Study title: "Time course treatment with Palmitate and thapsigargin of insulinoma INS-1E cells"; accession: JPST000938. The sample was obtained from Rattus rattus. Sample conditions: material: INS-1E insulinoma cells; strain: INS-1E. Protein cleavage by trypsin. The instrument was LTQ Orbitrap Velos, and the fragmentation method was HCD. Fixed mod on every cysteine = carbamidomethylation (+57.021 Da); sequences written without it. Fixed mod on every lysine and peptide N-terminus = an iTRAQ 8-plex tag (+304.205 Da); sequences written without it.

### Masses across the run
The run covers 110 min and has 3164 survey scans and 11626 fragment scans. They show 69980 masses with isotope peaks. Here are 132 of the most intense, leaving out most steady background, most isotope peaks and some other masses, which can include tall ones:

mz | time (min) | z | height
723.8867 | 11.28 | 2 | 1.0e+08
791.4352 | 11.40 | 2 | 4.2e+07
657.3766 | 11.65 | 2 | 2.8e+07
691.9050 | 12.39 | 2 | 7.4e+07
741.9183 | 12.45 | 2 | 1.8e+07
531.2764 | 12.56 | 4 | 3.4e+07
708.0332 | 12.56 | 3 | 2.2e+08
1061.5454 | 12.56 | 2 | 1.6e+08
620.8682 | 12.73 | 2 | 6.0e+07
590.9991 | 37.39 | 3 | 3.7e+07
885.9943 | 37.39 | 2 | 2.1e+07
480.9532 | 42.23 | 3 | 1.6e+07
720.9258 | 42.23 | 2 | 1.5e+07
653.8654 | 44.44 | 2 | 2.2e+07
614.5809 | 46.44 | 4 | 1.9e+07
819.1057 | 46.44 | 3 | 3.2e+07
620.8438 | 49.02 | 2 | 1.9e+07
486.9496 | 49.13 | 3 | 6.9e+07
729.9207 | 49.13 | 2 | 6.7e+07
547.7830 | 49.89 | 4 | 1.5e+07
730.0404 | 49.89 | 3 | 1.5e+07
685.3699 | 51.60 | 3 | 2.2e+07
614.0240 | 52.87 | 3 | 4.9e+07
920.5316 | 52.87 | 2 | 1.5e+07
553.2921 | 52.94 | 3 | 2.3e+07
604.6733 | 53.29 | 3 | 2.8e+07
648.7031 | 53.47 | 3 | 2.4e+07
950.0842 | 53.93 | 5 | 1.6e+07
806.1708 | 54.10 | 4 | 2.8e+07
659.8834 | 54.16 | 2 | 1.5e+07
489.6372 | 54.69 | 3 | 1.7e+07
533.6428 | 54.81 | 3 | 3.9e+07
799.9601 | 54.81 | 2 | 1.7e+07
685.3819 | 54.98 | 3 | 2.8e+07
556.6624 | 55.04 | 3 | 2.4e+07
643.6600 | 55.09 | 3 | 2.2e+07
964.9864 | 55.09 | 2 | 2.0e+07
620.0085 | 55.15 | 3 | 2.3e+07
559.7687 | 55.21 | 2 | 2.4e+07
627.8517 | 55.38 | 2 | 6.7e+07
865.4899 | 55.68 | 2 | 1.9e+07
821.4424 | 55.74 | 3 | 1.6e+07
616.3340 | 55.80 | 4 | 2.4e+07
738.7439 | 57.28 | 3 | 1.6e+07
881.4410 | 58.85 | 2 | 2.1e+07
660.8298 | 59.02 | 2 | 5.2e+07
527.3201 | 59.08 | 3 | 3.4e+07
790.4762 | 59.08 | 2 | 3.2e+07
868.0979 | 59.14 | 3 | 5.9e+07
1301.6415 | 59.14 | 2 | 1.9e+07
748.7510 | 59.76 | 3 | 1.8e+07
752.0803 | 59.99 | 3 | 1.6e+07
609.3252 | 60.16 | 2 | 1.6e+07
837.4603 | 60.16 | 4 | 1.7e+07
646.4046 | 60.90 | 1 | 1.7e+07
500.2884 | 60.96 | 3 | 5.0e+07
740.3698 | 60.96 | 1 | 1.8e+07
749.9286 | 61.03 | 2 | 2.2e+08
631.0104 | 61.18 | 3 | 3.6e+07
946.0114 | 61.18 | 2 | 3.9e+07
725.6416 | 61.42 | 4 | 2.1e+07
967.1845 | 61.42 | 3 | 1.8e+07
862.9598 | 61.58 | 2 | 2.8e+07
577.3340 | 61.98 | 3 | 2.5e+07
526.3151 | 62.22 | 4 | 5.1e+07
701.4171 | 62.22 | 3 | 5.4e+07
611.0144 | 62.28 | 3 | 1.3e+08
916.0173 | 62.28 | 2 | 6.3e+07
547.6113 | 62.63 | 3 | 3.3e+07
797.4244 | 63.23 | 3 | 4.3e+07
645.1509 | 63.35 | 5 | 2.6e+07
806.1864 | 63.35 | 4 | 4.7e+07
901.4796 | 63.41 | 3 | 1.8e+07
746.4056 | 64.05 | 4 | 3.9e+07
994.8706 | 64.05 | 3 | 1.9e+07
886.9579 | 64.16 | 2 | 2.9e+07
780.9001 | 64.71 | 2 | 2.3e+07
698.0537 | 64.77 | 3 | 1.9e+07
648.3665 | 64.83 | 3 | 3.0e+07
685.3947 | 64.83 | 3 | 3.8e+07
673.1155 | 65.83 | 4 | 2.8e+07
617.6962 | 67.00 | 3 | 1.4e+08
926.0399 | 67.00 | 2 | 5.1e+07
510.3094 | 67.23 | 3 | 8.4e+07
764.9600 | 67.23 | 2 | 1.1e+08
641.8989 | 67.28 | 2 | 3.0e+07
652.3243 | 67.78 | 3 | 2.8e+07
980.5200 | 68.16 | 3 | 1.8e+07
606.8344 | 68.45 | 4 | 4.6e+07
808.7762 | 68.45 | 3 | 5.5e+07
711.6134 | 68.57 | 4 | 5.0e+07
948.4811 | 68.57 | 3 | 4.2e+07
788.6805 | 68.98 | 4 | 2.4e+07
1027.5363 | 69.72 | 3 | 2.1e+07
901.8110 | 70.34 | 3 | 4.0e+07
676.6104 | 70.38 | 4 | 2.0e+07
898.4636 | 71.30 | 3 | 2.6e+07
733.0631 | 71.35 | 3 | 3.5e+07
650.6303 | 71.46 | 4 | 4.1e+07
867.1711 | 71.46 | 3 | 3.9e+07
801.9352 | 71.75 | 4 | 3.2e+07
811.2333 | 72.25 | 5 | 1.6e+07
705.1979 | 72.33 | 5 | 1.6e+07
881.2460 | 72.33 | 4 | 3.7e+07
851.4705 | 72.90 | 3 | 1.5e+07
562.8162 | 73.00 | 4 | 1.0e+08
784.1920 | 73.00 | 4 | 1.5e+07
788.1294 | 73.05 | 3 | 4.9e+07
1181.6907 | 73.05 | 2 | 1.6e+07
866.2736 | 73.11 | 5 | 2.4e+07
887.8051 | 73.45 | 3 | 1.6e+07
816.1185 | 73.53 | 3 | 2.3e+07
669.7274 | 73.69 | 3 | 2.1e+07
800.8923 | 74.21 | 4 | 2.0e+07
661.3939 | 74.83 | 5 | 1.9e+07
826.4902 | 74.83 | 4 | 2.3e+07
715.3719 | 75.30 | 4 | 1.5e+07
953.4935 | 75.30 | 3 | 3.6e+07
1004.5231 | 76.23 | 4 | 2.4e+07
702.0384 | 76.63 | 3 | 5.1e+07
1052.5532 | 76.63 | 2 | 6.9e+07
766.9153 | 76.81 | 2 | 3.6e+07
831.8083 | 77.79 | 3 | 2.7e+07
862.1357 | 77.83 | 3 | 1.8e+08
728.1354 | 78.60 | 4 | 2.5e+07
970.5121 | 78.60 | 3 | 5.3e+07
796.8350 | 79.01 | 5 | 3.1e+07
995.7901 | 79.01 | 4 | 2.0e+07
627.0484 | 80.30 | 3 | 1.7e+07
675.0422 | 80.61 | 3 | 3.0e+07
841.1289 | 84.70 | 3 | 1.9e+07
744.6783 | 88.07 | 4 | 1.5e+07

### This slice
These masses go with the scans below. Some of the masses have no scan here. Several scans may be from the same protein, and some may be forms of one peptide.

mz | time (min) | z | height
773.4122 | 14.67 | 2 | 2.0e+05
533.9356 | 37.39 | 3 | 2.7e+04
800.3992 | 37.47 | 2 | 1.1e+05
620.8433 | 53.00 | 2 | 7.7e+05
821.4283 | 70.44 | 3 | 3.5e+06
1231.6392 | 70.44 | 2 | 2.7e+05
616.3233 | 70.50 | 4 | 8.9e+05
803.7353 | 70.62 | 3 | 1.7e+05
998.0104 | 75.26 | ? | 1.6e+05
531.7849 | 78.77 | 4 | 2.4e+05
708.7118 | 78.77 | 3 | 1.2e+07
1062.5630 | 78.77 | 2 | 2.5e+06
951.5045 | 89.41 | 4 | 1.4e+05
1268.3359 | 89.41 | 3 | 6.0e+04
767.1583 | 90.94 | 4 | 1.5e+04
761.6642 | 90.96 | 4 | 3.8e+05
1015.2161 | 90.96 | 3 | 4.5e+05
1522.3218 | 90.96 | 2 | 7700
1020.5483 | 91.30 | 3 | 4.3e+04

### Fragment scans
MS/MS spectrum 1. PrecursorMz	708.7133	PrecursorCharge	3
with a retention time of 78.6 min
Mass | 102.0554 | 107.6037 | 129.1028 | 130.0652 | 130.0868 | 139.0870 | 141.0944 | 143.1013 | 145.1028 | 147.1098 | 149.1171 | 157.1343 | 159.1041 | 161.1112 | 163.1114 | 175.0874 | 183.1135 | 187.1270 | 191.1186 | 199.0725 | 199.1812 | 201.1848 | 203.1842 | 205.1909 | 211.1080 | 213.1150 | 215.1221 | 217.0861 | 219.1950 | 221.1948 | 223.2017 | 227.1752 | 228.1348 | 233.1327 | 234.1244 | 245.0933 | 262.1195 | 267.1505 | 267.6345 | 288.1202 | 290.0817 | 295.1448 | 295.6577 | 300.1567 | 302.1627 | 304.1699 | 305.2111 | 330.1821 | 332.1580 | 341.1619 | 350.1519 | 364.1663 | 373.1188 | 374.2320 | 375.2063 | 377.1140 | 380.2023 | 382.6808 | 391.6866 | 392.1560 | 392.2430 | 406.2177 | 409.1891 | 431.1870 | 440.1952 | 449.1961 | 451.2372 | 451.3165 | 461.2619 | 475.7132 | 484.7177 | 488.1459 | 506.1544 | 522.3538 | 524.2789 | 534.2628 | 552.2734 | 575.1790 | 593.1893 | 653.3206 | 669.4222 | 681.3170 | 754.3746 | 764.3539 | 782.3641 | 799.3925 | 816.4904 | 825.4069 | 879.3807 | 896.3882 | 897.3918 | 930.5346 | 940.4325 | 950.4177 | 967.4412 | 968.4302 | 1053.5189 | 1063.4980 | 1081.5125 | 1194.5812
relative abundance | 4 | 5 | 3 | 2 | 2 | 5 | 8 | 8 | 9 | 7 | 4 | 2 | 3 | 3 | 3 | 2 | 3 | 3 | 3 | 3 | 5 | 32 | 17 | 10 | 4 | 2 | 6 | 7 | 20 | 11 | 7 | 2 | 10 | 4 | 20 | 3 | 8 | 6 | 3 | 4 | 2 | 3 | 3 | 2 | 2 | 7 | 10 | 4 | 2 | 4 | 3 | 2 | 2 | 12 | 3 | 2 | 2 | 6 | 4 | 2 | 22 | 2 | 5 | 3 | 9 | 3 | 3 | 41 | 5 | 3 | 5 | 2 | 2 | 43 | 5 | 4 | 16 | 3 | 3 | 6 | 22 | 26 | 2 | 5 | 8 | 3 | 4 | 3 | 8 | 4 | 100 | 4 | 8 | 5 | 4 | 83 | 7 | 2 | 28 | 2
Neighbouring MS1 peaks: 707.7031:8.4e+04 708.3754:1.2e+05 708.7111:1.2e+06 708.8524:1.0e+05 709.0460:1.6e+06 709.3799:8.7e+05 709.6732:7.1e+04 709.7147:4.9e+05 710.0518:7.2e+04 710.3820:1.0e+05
Best candidate: SCETDALINFFAK (99%)
Source protein: SEC24 homolog D, COPII coat complex component (ENSRNOG00000070921, A0A8I6AII2, Rattus norvegicus)
Ion assignments: immonium E at 102.06, internal LI-CO at 199.18, internal LI at 227.18, internal IN at 228.13, internal NF-CO at 234.12, internal NF at 262.12, internal FF-CO at 267.15, internal TDA at 288.12, internal CE at 290.08, internal FF at 295.14, internal DAL at 300.16, cleaved tag at 305.21, internal INF at 375.21, b1 at 392.24, internal NFF at 409.19, y1 at 451.32, internal CETD at 506.15, y2 at 522.35, a2 at 524.28, b2-H2O at 534.26, b2 at 552.27, a3 at 653.32, y3 at 669.42, b3 at 681.32, a4 at 754.37, b4-H2O at 764.35, b4 at 782.36, y4 at 816.49, b5-H2O at 879.38, b5 at 897.39, y5 at 930.53, a6 at 940.43, b6-H2O at 950.42, b6 at 968.43, a7 at 1053.52, b7-H2O at 1063.50, b7 at 1081.51

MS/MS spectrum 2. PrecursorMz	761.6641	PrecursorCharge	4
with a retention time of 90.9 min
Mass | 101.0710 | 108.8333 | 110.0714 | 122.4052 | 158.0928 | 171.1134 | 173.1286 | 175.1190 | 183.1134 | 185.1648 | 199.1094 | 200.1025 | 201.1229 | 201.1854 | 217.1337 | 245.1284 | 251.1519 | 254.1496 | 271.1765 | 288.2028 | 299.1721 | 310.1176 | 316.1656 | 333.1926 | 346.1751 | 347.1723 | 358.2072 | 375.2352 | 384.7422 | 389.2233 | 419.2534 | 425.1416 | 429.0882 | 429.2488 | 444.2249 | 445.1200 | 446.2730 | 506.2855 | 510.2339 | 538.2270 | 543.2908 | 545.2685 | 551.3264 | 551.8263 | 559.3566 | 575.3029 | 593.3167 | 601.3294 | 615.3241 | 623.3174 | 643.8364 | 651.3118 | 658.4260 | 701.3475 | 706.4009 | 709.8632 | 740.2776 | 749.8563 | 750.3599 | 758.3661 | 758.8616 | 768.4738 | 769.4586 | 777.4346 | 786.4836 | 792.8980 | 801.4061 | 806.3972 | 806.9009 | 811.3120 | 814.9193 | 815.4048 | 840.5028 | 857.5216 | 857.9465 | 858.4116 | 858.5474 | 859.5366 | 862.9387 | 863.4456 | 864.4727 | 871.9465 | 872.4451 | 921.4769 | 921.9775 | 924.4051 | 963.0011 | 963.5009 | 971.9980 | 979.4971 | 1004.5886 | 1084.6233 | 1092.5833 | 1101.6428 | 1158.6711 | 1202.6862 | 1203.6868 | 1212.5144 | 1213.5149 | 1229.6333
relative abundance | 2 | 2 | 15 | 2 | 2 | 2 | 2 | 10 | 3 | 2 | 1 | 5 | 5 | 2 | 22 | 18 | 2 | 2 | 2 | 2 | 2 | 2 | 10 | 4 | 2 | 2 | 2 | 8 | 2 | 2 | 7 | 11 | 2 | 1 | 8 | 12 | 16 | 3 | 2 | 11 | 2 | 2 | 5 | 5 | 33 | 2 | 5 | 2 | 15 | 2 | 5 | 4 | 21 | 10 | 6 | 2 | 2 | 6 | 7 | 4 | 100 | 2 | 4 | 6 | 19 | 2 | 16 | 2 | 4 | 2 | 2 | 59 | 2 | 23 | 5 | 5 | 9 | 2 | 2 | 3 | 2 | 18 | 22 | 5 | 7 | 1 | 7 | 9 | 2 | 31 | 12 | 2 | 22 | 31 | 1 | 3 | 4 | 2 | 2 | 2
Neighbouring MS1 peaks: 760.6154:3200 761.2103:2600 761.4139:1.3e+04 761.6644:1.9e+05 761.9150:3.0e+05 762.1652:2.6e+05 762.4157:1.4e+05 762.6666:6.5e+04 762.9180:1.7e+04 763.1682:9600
Best candidate: NSSIASDIHGDDLIVTPFAQVLASLR (99%)
Source protein: 3',5'-cyclic-AMP phosphodiesterase 4D (Pde4d, P14270, Rattus norvegicus)
Ion assignments: immonium Q at 101.07, immonium H at 110.07, y1-NH3 at 158.09, internal TP-CO at 171.11, internal SI-CO at 173.13, y1 at 175.12, internal SI-H2O at 183.11, internal TP at 199.11, internal AQ at 200.10, internal SI at 201.12, internal PF-CO at 217.13, internal PF at 245.13, internal IH at 251.15, y2-NH3 at 271.18, y2 at 288.20, internal AQV at 299.17, internal HGD at 310.12, internal PFA at 316.17, internal TPF at 346.18, internal FAQ at 347.17, y3-NH3 at 358.21, y3 at 375.24, y7-H2O^2 at 384.74, b1 at 419.25, internal HGDD at 425.14, internal PFAQ at 444.22, y4 at 446.27, b2 at 506.29, internal PFAQV at 543.29, y10^2 at 551.33, y10^2 13C at 551.83, y5 at 559.36, b3-H2O at 575.30, b3 at 593.32, b9^2 at 615.32, b10^2 at 643.84, y6 at 658.43, b11^2 at 701.35, b4 at 706.40, b12-H2O^2 at 749.86, b12-H2O^2 13C at 750.36, b12^2 at 758.86, y7-H2O at 768.47, y7-NH3 at 769.46, b5 at 777.43, y7 at 786.48, b13-H2O^2 at 806.40, b13-NH3^2 at 806.90, b13^2 at 815.40, y8-NH3 at 840.50, y8 at 857.52, b14-H2O^2 at 862.94, b14-H2O^2 13C at 863.45, b6 at 864.47, b14^2 at 871.95, b14^2 13C at 872.45, b15^2 at 921.48, b15^2 13C at 921.98, b16-H2O^2 at 963.00, b16-NH3^2 at 963.50, b16^2 at 972.00, b7 at 979.50, y9 at 1004.59, y10-NH3 at 1084.62, b8 at 1092.58, y10 at 1101.64, y11 at 1202.69, b9 at 1229.63

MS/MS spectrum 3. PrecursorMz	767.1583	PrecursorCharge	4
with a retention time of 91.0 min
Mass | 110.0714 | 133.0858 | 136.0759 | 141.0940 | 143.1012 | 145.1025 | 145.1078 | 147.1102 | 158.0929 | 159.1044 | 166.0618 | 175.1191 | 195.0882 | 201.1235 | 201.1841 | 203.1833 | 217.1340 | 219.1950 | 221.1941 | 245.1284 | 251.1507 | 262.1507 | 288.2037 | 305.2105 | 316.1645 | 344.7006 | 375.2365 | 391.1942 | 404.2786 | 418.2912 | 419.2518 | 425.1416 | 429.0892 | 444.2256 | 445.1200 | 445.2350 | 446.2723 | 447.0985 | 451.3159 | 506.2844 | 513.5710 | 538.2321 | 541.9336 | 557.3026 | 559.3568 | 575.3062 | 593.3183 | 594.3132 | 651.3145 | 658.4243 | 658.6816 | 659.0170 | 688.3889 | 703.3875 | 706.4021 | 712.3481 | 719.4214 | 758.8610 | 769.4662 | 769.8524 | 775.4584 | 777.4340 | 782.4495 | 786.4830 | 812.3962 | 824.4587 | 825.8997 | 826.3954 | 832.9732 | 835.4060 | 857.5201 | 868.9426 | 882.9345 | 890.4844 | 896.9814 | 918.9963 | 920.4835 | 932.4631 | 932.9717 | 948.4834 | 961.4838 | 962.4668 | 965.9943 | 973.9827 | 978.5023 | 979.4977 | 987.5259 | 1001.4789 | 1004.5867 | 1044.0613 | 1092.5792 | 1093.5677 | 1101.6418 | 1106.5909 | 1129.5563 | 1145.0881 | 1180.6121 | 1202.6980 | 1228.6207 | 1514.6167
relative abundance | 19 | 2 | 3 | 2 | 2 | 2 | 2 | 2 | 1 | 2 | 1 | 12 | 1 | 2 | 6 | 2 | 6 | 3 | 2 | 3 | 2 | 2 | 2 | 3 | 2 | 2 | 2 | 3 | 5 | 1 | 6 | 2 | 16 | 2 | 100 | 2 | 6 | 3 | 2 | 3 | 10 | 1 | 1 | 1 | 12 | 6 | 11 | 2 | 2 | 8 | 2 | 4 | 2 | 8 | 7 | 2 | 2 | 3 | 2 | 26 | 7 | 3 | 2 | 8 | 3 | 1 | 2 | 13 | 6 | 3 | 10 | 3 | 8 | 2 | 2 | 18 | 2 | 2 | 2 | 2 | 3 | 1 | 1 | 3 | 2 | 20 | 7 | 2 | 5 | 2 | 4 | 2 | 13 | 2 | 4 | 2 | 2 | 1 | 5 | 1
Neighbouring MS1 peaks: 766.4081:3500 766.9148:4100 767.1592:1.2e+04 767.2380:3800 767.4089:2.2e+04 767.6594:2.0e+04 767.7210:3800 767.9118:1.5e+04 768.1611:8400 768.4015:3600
Against scan 2, the neutral mass is about 21.98 Da heavier. Recurring here: scan 2's y4, y5, y6, y7, y8, y9, y10 and y11. Moved by the same mass, divided by the ion's charge: scan 2's b12^2 to 769.85, b13^2 to 826.40, b14^2 to 882.93, b15^2 to 932.46.
Best candidate: NSSIASDIHGDDLIVTPFAQVLASLR and a sodium ion in place of a proton (+21.982 Da), position not fixed by the fragments (90%)
Source protein: 3',5'-cyclic-AMP phosphodiesterase 4D (Pde4d, P14270, Rattus norvegicus)
Ion assignments: immonium H at 110.07, y1-NH3 at 158.09, y1 at 175.12, internal HG at 195.09, internal SI at 201.12, internal PF-CO at 217.13, internal PF at 245.13, internal IH at 251.15, y2 at 288.20, cleaved tag at 305.21, internal PFA at 316.16, y3 at 375.24, b1 at 419.25, internal PFAQ at 444.23, y4 at 446.27, b2 at 506.28, y5 at 559.36, b3-H2O at 575.31, b3 at 593.32, b3 13C at 594.31, y6 at 658.42, y18^3 at 658.68, y18^3 13C at 659.02, b4-H2O at 688.39, b4 at 706.40, y7-NH3 at 769.47, b12^2 at 769.85, b5 at 777.43, y7 at 786.48, y15-NH3^2 at 824.46, b13^2 at 826.40, y15^2 at 832.97, y8 at 857.52, b14^2 at 882.93, y16^2 at 890.48, y17^2 at 919.00, b15^2 at 932.46, b15^2 13C at 932.97, b7-H2O at 961.48, b7-NH3 at 962.47, b16-H2O^2 at 973.98, b7 at 979.50, y18^2 at 987.53, y9 at 1004.59, y19^2 at 1044.06, b8 at 1092.58, b8 13C at 1093.57, y10 at 1101.64, y21^2 at 1145.09, y22^2 at 1180.61, y11 at 1202.70

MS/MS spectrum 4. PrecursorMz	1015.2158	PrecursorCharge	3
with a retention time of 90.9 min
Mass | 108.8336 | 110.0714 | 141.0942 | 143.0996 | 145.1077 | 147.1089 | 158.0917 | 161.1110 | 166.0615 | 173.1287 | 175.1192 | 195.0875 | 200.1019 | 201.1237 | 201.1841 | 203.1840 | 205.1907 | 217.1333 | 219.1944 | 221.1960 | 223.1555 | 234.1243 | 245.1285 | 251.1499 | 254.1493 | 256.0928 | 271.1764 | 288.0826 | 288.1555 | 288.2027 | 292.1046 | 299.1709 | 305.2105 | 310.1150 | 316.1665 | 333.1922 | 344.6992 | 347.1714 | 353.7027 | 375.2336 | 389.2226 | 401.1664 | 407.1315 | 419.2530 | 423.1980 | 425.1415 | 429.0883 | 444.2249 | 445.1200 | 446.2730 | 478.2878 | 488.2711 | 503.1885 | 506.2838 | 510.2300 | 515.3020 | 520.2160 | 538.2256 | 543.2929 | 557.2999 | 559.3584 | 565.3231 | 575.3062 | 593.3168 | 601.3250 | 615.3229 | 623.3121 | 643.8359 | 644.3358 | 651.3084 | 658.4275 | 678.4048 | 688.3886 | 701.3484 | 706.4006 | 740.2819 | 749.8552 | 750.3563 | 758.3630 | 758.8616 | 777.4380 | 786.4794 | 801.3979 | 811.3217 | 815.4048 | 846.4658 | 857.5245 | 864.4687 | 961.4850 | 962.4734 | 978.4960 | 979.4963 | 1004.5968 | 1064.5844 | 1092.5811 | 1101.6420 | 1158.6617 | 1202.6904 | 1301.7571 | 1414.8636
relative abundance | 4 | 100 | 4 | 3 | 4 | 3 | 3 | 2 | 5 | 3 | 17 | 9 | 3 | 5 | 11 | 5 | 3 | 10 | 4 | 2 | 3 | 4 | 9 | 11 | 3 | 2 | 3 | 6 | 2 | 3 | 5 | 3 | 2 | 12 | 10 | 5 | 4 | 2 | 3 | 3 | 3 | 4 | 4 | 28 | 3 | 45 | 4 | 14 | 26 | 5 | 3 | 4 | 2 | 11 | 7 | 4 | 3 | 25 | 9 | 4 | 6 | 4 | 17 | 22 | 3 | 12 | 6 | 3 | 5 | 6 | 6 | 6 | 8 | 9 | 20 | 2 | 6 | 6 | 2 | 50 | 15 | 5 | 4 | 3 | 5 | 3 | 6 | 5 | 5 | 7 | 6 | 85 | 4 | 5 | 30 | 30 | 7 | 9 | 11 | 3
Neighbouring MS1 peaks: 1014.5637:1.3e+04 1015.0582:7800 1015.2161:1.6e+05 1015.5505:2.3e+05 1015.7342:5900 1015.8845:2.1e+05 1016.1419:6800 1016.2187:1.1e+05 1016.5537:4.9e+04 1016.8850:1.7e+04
The same neutral mass as scan 2, in a different charge state and at about the same time. Shared peaks include scan 2's y4, y5, y6, y7, y8, y9, y10 and y11.
Best candidate: NSSIASDIHGDDLIVTPFAQVLASLR (99%)
Source protein: 3',5'-cyclic-AMP phosphodiesterase 4D (Pde4d, P14270, Rattus norvegicus)
Ion assignments: immonium H at 110.07, y1-NH3 at 158.09, internal SI-CO at 173.13, y1 at 175.12, internal HG at 195.09, internal AQ at 200.10, internal SI at 201.12, internal PF-CO at 217.13, internal IH-CO at 223.16, internal PF at 245.13, internal IH at 251.15, y2-NH3 at 271.18, internal GDD at 288.08, internal SSI at 288.16, y2 at 288.20, internal AQV at 299.17, cleaved tag at 305.21, internal HGD at 310.12, internal PFA at 316.17, internal FAQ at 347.17, y3 at 375.23, internal GDDL at 401.17, b1 at 419.25, internal DIHG at 423.20, internal HGDD at 425.14, internal PFAQ at 444.22, y4 at 446.27, a2 at 478.29, b2-H2O at 488.27, b2 at 506.28, internal PFAQV at 543.29, y5 at 559.36, a3 at 565.32, b3-H2O at 575.31, b3 at 593.32, b9^2 at 615.32, b10^2 at 643.84, b10^2 13C at 644.34, y6 at 658.43, a4 at 678.40, b4-H2O at 688.39, b11^2 at 701.35, b4 at 706.40, b12-H2O^2 at 749.86, b12-NH3^2 at 750.36, b12^2 at 758.86, b5 at 777.44, y7 at 786.48, b13^2 at 815.40, b6-H2O at 846.47, y8 at 857.52, b6 at 864.47, b7-H2O at 961.49, b7-NH3 at 962.47, b7 at 979.50, y9 at 1004.60, a8 at 1064.58, b8 at 1092.58, y10 at 1101.64, y11 at 1202.69, y12 at 1301.76

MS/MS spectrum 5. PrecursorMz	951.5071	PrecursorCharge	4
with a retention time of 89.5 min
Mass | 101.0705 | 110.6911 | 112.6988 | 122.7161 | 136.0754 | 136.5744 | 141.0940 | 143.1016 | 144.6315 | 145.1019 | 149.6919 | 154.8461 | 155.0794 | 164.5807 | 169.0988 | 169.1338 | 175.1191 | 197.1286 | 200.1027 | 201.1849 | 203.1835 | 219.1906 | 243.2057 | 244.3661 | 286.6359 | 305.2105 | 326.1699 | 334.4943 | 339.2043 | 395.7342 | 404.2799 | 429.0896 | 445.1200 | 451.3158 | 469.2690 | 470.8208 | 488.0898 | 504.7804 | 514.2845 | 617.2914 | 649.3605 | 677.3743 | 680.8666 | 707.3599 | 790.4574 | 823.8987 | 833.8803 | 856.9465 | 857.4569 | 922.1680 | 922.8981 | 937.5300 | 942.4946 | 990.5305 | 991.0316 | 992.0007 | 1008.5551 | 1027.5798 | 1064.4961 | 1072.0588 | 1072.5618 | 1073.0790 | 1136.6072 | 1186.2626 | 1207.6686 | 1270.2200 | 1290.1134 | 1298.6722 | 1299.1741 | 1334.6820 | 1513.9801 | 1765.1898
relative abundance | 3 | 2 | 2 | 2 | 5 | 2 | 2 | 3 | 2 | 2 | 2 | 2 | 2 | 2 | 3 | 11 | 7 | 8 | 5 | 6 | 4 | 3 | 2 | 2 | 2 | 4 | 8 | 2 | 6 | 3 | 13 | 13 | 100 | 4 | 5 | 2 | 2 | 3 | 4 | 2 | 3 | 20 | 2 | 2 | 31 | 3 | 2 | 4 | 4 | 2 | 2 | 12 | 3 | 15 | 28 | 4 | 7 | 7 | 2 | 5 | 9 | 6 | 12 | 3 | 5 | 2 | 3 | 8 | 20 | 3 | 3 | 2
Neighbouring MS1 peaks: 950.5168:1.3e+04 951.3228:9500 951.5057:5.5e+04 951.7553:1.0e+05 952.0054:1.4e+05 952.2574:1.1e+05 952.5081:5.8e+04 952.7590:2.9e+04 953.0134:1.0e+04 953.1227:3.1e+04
Best candidate: VSGELFAQAPVEQYPGIAVETVADSSRYFVIR (90%)
Source protein: Adaptin ear-binding coat-associated protein 1 (Necap1, P69682, Rattus norvegicus)
Ion assignments: immonium Q at 101.07, immonium Y at 136.08, y1 at 175.12, cleaved tag at 305.21, internal PVE at 326.17, internal PGIA at 339.20, b1 at 404.28, y8^2 at 514.28, internal PVEQY at 617.29, b4 at 677.37, b5 at 790.46, y15^2 at 856.95, y15^2 13C at 857.46, b6 at 937.53, y18^2 at 990.53, y18^2 13C at 991.03, b7 at 1008.56, y8 at 1027.58, y19^2 at 1072.06, y19^2 13C at 1072.56, y19^2 13C2 at 1073.08, b8 at 1136.61, b9 at 1207.67, y23^2 at 1298.67, y23^2 13C at 1299.17

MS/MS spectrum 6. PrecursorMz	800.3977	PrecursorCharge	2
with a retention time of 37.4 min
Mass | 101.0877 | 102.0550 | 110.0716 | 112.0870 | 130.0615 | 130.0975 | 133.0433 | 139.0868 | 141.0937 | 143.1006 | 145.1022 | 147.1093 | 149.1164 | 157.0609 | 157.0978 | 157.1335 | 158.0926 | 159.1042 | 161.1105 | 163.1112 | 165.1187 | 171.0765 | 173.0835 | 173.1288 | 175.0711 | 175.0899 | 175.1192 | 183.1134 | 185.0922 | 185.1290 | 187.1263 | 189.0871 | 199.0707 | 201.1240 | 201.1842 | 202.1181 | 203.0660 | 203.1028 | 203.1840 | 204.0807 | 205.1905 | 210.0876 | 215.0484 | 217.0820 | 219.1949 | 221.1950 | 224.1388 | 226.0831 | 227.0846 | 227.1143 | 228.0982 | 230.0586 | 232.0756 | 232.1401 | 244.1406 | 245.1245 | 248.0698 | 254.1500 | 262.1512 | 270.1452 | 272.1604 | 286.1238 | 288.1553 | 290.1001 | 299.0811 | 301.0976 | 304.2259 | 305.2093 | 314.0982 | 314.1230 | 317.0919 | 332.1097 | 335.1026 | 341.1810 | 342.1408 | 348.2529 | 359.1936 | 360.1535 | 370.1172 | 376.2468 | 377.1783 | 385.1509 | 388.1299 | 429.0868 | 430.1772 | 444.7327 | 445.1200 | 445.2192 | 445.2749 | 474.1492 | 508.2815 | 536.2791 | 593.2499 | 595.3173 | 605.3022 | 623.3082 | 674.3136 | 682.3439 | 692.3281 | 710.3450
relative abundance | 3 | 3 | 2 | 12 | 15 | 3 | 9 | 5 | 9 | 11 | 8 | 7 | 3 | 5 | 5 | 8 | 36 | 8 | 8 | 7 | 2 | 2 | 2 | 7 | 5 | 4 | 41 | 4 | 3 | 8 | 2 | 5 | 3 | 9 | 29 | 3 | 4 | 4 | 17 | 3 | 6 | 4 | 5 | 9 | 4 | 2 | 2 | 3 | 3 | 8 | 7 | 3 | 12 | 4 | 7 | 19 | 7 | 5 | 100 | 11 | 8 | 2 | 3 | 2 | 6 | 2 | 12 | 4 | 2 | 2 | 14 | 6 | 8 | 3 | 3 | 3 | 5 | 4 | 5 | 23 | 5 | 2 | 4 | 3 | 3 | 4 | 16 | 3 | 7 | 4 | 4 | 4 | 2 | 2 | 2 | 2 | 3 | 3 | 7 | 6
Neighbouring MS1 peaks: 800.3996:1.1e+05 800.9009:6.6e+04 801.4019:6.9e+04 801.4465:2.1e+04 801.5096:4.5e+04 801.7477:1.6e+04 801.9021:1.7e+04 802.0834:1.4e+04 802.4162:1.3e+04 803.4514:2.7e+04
Best candidate: ACSSLALSEDSR (99%)
Source protein: Similar to mKIAA1924 protein (Predicted), isoform CRA_a (RGD1561785_predicted, A6HD69, Rattus norvegicus)
Ion assignments: immonium E at 102.06, immonium R-NH3 at 112.09, immonium C(cam) at 133.04, y1-NH3 at 158.09, y1 at 175.12, y2-H2O at 244.14, y2-NH3 at 245.12, internal SLA-H2O at 254.15, y2 at 262.15, internal SSL-H2O at 270.15, internal SLA at 272.16, internal SSL at 288.16, cleaved tag at 305.21, internal SED-H2O at 314.10, internal CSS-H2O at 317.09, internal SED at 332.11, internal CSS at 335.10, a1 at 348.25, internal SSLA at 359.19, y3-NH3 at 360.15, b1 at 376.25, y3 at 377.18, a2 at 508.28, b2 at 536.28, y5 at 593.25, a3 at 595.32, b3-H2O at 605.30, b3 at 623.31, a4 at 682.34, b4-H2O at 692.33, b4 at 710.35

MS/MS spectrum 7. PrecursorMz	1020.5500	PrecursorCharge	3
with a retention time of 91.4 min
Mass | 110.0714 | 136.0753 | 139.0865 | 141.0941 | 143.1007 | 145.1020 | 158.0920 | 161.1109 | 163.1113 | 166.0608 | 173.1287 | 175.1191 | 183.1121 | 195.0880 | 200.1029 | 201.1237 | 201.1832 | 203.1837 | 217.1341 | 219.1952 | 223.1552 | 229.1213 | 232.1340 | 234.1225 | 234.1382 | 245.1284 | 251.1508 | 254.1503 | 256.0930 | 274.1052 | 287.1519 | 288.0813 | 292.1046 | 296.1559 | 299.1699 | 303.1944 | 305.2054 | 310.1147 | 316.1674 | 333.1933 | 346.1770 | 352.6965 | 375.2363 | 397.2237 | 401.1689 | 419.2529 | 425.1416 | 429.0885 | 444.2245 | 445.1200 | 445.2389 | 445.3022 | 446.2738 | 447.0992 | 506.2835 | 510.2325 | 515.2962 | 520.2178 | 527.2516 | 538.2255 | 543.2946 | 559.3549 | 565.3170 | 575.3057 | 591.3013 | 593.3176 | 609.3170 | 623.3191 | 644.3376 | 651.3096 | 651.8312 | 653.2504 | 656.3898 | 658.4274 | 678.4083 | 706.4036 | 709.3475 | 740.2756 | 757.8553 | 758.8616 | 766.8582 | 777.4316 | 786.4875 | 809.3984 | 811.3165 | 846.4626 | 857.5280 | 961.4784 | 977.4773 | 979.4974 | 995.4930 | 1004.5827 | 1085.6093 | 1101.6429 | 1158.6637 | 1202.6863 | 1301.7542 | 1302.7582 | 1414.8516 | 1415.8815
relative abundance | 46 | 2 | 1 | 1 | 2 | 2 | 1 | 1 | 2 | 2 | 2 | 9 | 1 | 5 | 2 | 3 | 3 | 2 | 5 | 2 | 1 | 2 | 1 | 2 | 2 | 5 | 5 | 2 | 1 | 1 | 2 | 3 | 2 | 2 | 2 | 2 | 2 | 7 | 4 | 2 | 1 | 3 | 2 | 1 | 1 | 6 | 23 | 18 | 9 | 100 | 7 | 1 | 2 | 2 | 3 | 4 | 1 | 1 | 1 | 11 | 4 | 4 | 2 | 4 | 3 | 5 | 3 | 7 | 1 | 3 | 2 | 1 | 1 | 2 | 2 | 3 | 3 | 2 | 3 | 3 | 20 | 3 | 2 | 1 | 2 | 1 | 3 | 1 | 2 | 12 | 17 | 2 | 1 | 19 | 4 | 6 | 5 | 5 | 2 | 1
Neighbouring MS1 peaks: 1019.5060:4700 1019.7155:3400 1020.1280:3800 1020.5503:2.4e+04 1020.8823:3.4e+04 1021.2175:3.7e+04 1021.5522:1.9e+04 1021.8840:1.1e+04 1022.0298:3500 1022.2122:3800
Against scan 2, this peptide measures about 16.00 Da heavier. The peaks in common include that scan's y4, y5, y6, y7, y8, y9, y10 and y11. Shifted by that mass, divided by the ion's charge: that scan's b9^2 to 623.32, b10^2 to 651.83, b11^2 to 709.35, b12^2 to 766.86.
Best candidate: NSSIASDIH[Oxidation]GDDLIVTPFAQVLASLR (70%)
Source protein: 3',5'-cyclic-AMP phosphodiesterase 4D (Pde4d, P14270, Rattus norvegicus), if the peptide is right
Ion assignments: immonium H at 110.07, y1-NH3 at 158.09, y1 at 175.12, internal ASD-H2O at 256.09, internal ASD at 274.11, internal GDD at 288.08, internal AQV at 299.17, internal PFA at 316.17, internal TPF at 346.18, y3 at 375.24, internal GDDL at 401.17, b1 at 419.25, internal PFAQ at 444.22, internal VTPF at 445.24, y4 at 446.27, b2 at 506.28, internal PFAQV at 543.29, y5 at 559.35, a3 at 565.32, b3-H2O at 575.31, b3 at 593.32, b9^2 at 623.32, b10^2 at 651.83, y6 at 658.43, a4 at 678.41, b4 at 706.40, b11^2 at 709.35, b12-H2O^2 at 757.86, b12^2 at 766.86, b5 at 777.43, y7 at 786.49, b6-H2O at 846.46, y8 at 857.53, b7-H2O at 961.48, b7 at 979.50, y9 at 1004.58, y10 at 1101.64, y11 at 1202.69, y12 at 1301.75, y12 13C at 1302.76, y13 at 1414.85

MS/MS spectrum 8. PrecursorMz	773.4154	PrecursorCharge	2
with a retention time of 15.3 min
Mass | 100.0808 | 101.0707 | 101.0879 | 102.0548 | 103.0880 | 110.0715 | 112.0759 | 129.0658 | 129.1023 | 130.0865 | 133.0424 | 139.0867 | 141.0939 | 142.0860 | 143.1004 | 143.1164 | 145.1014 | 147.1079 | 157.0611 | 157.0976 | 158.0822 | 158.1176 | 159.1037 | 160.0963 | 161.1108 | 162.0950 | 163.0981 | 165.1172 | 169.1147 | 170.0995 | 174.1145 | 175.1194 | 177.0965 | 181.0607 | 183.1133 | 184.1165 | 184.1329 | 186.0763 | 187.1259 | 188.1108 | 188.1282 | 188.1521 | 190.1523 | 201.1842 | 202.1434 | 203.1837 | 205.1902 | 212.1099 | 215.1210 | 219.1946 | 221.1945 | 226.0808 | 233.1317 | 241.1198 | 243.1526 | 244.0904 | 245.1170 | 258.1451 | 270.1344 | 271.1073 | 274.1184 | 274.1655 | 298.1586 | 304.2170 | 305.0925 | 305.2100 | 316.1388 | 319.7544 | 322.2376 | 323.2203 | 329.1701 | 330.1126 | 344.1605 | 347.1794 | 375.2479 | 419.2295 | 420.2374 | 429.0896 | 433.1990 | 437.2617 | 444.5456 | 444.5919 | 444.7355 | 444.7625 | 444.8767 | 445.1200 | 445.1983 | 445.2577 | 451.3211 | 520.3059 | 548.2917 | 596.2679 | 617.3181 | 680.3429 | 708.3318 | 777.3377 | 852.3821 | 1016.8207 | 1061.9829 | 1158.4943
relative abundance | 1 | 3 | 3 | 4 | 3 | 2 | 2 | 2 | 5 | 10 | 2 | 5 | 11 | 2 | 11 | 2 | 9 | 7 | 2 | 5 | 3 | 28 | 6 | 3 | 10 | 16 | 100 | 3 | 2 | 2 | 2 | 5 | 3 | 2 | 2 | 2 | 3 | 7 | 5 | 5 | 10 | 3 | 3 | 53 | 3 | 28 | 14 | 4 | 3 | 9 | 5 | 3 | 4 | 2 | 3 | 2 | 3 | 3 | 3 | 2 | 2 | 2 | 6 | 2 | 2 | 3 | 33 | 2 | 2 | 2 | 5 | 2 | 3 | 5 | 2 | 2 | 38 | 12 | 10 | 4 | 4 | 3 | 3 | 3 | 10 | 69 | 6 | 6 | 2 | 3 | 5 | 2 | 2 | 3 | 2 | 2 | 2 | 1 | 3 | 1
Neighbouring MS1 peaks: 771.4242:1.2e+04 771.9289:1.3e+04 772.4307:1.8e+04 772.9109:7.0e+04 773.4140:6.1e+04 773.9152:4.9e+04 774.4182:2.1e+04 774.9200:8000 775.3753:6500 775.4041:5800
Best candidate: unknown

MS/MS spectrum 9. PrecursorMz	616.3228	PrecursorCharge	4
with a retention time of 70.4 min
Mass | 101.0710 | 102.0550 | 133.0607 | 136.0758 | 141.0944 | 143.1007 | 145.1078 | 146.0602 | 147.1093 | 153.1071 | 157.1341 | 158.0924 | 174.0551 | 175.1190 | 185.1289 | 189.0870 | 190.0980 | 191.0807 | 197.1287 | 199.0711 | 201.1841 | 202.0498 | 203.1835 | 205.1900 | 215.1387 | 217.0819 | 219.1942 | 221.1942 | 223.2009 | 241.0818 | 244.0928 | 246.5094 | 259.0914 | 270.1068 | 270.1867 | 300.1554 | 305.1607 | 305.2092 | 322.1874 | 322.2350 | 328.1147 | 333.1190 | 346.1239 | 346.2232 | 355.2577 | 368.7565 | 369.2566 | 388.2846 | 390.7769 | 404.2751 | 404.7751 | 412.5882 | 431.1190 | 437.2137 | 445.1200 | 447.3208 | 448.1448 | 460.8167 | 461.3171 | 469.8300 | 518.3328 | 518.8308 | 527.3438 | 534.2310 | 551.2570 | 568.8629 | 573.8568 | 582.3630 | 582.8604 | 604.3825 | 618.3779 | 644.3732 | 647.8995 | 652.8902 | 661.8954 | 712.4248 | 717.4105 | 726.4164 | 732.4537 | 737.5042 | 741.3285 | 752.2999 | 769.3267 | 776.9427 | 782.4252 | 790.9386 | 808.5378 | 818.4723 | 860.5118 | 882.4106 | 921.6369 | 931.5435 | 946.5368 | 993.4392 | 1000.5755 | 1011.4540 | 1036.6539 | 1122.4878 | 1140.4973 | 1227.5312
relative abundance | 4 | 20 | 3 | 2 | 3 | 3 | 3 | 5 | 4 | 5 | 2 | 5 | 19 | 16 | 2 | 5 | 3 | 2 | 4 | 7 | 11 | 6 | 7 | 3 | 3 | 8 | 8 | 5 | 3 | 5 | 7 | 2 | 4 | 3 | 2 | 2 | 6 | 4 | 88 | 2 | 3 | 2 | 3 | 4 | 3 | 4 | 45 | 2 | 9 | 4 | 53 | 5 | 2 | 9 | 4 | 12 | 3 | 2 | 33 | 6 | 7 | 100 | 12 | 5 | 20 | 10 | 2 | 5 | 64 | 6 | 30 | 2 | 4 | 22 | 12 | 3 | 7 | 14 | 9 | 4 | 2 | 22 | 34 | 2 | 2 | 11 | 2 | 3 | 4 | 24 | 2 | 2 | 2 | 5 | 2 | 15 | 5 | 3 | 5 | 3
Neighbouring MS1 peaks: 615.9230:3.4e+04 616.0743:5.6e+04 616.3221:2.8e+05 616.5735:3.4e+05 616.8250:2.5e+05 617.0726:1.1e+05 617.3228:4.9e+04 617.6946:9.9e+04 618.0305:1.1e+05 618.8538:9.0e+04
Best candidate: KALDQASEEIW[Dioxidation]NDFR (90%)
Source protein: Methionine aminopeptidase 2 (Metap2, P38062, Rattus norvegicus)
Ion assignments: immonium Q at 101.07, immonium E at 102.06, internal AL-CO at 157.13, y1-NH3 at 158.09, y1 at 175.12, internal AL at 185.13, internal SE-CO at 189.09, internal SE-H2O at 199.07, internal SE at 217.08, internal EE-H2O at 241.08, internal DQ at 244.09, internal EE at 259.09, internal ALD at 300.16, y2-NH3 at 305.16, cleaved tag at 305.21, y2 at 322.19, internal SEE-H2O at 328.11, internal W[Dioxidation]N at 333.12, internal SEE at 346.12, b1^2 at 369.26, b2^2 at 404.78, y3 at 437.21, internal W[Dioxidation]ND at 448.14, b3^2 at 461.32, b4^2 at 518.83, y4-NH3 at 534.23, y4 at 551.26, b5-H2O^2 at 573.86, b5^2 at 582.86, b6^2 at 618.38, b7-H2O^2 at 652.89, b7^2 at 661.90, b8-H2O^2 at 717.41, b8^2 at 726.42, b1 at 737.50, y5-NH3 at 752.30, y5 at 769.33, b9-NH3^2 at 782.43, b9^2 at 790.94, b2 at 808.54, y6 at 882.41, b3 at 921.64, y7-H2O at 993.44, y7 at 1011.45, b4 at 1036.65, y8-H2O at 1122.49, y8 at 1140.50, y9 at 1227.53

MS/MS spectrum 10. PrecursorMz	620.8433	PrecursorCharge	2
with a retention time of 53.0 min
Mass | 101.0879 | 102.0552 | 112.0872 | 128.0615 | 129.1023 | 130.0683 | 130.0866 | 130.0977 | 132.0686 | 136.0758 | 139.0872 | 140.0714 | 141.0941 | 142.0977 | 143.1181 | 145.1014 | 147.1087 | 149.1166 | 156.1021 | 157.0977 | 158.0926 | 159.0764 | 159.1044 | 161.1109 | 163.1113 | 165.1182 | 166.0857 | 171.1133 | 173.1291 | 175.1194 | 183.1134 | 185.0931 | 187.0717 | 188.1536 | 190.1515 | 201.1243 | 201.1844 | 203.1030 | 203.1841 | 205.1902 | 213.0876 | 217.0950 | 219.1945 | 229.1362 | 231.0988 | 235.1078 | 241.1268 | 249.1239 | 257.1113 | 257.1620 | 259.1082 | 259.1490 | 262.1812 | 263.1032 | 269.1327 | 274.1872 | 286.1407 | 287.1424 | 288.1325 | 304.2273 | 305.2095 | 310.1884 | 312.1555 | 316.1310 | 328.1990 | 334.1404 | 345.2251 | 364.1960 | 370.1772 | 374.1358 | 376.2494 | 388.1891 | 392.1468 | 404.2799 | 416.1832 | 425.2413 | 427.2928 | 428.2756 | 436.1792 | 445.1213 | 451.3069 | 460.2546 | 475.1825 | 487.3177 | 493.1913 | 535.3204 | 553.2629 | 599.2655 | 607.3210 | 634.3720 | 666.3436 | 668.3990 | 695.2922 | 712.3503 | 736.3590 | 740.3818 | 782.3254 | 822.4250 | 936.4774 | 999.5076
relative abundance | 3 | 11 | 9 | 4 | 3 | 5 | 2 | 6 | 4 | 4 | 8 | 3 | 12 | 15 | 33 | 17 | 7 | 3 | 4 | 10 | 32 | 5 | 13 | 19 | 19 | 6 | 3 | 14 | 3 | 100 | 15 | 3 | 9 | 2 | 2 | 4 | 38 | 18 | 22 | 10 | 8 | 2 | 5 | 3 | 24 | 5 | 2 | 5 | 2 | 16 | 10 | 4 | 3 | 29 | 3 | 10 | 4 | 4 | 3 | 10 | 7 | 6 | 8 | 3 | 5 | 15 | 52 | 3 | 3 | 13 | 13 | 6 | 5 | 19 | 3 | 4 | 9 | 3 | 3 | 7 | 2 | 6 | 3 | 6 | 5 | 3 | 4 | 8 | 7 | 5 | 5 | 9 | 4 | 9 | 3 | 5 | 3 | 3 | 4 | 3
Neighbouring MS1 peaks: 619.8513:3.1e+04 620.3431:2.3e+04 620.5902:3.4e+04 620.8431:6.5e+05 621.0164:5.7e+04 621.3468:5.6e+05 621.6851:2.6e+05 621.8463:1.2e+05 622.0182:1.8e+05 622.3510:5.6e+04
Best candidate: VTEFDAVR (99%)
Source protein: Vacuolar protein sorting-associated protein 45 (Vps45, O08700, Rattus norvegicus)
Ion assignments: immonium E at 102.06, immonium R-NH3 at 112.09, y1-NH3 at 158.09, y1 at 175.12, y2-NH3 at 257.16, y2 at 274.19, internal DAV at 286.14, cleaved tag at 305.21, y3-NH3 at 328.20, internal FDA at 334.14, y3 at 345.23, internal EFD-H2O at 374.14, internal EFD at 392.15, b1 at 404.28, y4 at 460.25, b2-H2O at 487.32, internal TEFD at 493.19, y5 at 607.32, b3 at 634.37, y6 at 736.36

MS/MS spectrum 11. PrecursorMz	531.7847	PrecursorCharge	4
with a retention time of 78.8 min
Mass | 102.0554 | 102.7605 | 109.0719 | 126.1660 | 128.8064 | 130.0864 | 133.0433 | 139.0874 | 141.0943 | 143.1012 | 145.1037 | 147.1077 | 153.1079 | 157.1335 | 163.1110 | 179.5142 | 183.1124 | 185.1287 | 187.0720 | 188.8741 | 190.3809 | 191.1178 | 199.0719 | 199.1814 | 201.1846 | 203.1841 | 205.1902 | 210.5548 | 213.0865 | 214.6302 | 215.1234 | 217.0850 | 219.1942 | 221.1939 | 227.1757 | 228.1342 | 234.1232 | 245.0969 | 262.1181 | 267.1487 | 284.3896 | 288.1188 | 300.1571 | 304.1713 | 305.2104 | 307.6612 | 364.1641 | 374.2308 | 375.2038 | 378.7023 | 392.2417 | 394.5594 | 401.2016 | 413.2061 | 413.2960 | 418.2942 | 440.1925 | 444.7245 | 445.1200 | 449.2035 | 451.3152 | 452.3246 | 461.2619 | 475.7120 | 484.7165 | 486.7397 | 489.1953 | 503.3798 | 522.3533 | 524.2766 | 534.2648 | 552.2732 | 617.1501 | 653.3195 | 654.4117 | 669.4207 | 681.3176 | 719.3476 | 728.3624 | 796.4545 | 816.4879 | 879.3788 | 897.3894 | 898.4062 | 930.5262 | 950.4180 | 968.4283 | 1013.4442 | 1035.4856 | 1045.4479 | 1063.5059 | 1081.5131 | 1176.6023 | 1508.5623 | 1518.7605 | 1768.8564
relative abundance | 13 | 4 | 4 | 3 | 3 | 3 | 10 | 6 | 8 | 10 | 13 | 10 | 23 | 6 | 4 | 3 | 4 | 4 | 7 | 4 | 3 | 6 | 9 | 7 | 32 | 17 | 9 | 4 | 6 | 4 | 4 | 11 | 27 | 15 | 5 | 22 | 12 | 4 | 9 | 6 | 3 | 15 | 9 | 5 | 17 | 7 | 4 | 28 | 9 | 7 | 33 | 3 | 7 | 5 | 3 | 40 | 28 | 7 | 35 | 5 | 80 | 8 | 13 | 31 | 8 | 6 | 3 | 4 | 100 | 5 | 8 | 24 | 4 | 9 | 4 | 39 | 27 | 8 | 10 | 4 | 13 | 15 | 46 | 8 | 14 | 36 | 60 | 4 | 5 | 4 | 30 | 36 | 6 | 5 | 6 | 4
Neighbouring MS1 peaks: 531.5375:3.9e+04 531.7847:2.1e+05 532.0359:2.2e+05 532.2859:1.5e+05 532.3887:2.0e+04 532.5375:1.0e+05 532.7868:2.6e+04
Same neutral mass as scan 1, at another charge and at about the same time. Shared peaks include that scan's b5, b6, b7, y1, y2, y3, y4 and y5.
Best candidate: SCETDALINFFAK (99%)
Source protein: SEC24 homolog D, COPII coat complex component (ENSRNOG00000070921, A0A8I6AII2, Rattus norvegicus)
Ion assignments: immonium E at 102.06, immonium C(cam) at 133.04, internal AL-CO at 157.13, internal AL at 185.13, internal DA at 187.07, internal TD-H2O at 199.07, internal LI-CO at 199.18, internal TD at 217.09, internal LI at 227.18, internal IN at 228.13, internal NF-CO at 234.12, internal NF at 262.12, internal TDA at 288.12, internal DAL at 300.16, cleaved tag at 305.21, internal INF at 375.20, b1 at 392.24, internal TDAL at 401.20, y1 at 451.32, y1 13C at 452.32, y2 at 522.35, a2 at 524.28, b2-H2O at 534.26, b2 at 552.27, a3 at 653.32, y3 at 669.42, b3 at 681.32, y4 at 816.49, b5-H2O at 879.38, b5 at 897.39, b5 13C at 898.41, y5 at 930.53, b6-H2O at 950.42, b6 at 968.43, b7-H2O at 1063.51, b7 at 1081.51

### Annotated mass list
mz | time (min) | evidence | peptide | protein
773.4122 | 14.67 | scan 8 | not assigned | -
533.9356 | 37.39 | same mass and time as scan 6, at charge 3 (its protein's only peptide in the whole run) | ACSSLALSEDSR | Similar to mKIAA1924 protein (Predicted), isoform CRA_a (A6HD69) (rests on one peptide)
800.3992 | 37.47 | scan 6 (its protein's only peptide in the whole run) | ACSSLALSEDSR | Similar to mKIAA1924 protein (Predicted), isoform CRA_a (A6HD69) (rests on one peptide)
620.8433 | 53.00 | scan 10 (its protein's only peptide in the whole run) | VTEFDAVR | Vps45 (rests on one peptide)
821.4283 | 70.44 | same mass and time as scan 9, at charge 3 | KALDQASEEIW[Dioxidation]NDFR | Metap2
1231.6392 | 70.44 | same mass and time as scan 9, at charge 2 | KALDQASEEIW[Dioxidation]NDFR | Metap2
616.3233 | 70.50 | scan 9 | KALDQASEEIW[Dioxidation]NDFR | Metap2
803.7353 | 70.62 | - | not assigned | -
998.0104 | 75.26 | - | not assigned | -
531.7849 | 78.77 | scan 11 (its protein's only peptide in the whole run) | SCETDALINFFAK | SEC24 homolog D, COPII coat complex component (A0A8I6AII2) (rests on one peptide)
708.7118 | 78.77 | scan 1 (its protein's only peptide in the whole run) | SCETDALINFFAK | SEC24 homolog D, COPII coat complex component (A0A8I6AII2) (rests on one peptide)
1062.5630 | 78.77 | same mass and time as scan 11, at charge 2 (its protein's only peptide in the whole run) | SCETDALINFFAK | SEC24 homolog D, COPII coat complex component (A0A8I6AII2) (rests on one peptide)
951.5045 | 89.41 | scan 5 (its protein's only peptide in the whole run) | VSGELFAQAPVEQYPGIAVETVADSSRYFVIR | Necap1 (rests on one peptide)
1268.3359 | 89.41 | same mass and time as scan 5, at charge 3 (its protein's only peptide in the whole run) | VSGELFAQAPVEQYPGIAVETVADSSRYFVIR | Necap1 (rests on one peptide)
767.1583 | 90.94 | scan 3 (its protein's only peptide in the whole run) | NSSIASDIHGDDLIVTPFAQVLASLR with a sodium ion in place of a proton (+21.982 Da) (unlocalised) | Pde4d (rests on one peptide)
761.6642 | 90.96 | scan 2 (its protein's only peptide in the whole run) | NSSIASDIHGDDLIVTPFAQVLASLR | Pde4d (rests on one peptide)
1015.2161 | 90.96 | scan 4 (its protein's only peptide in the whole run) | NSSIASDIHGDDLIVTPFAQVLASLR | Pde4d (rests on one peptide)
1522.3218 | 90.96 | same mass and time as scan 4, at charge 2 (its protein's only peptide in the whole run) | NSSIASDIHGDDLIVTPFAQVLASLR | Pde4d (rests on one peptide)
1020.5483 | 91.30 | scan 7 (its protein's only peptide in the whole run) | NSSIASDIH[Oxidation]GDDLIVTPFAQVLASLR (uncertain) | Pde4d, if the peptide is right (rests on one peptide)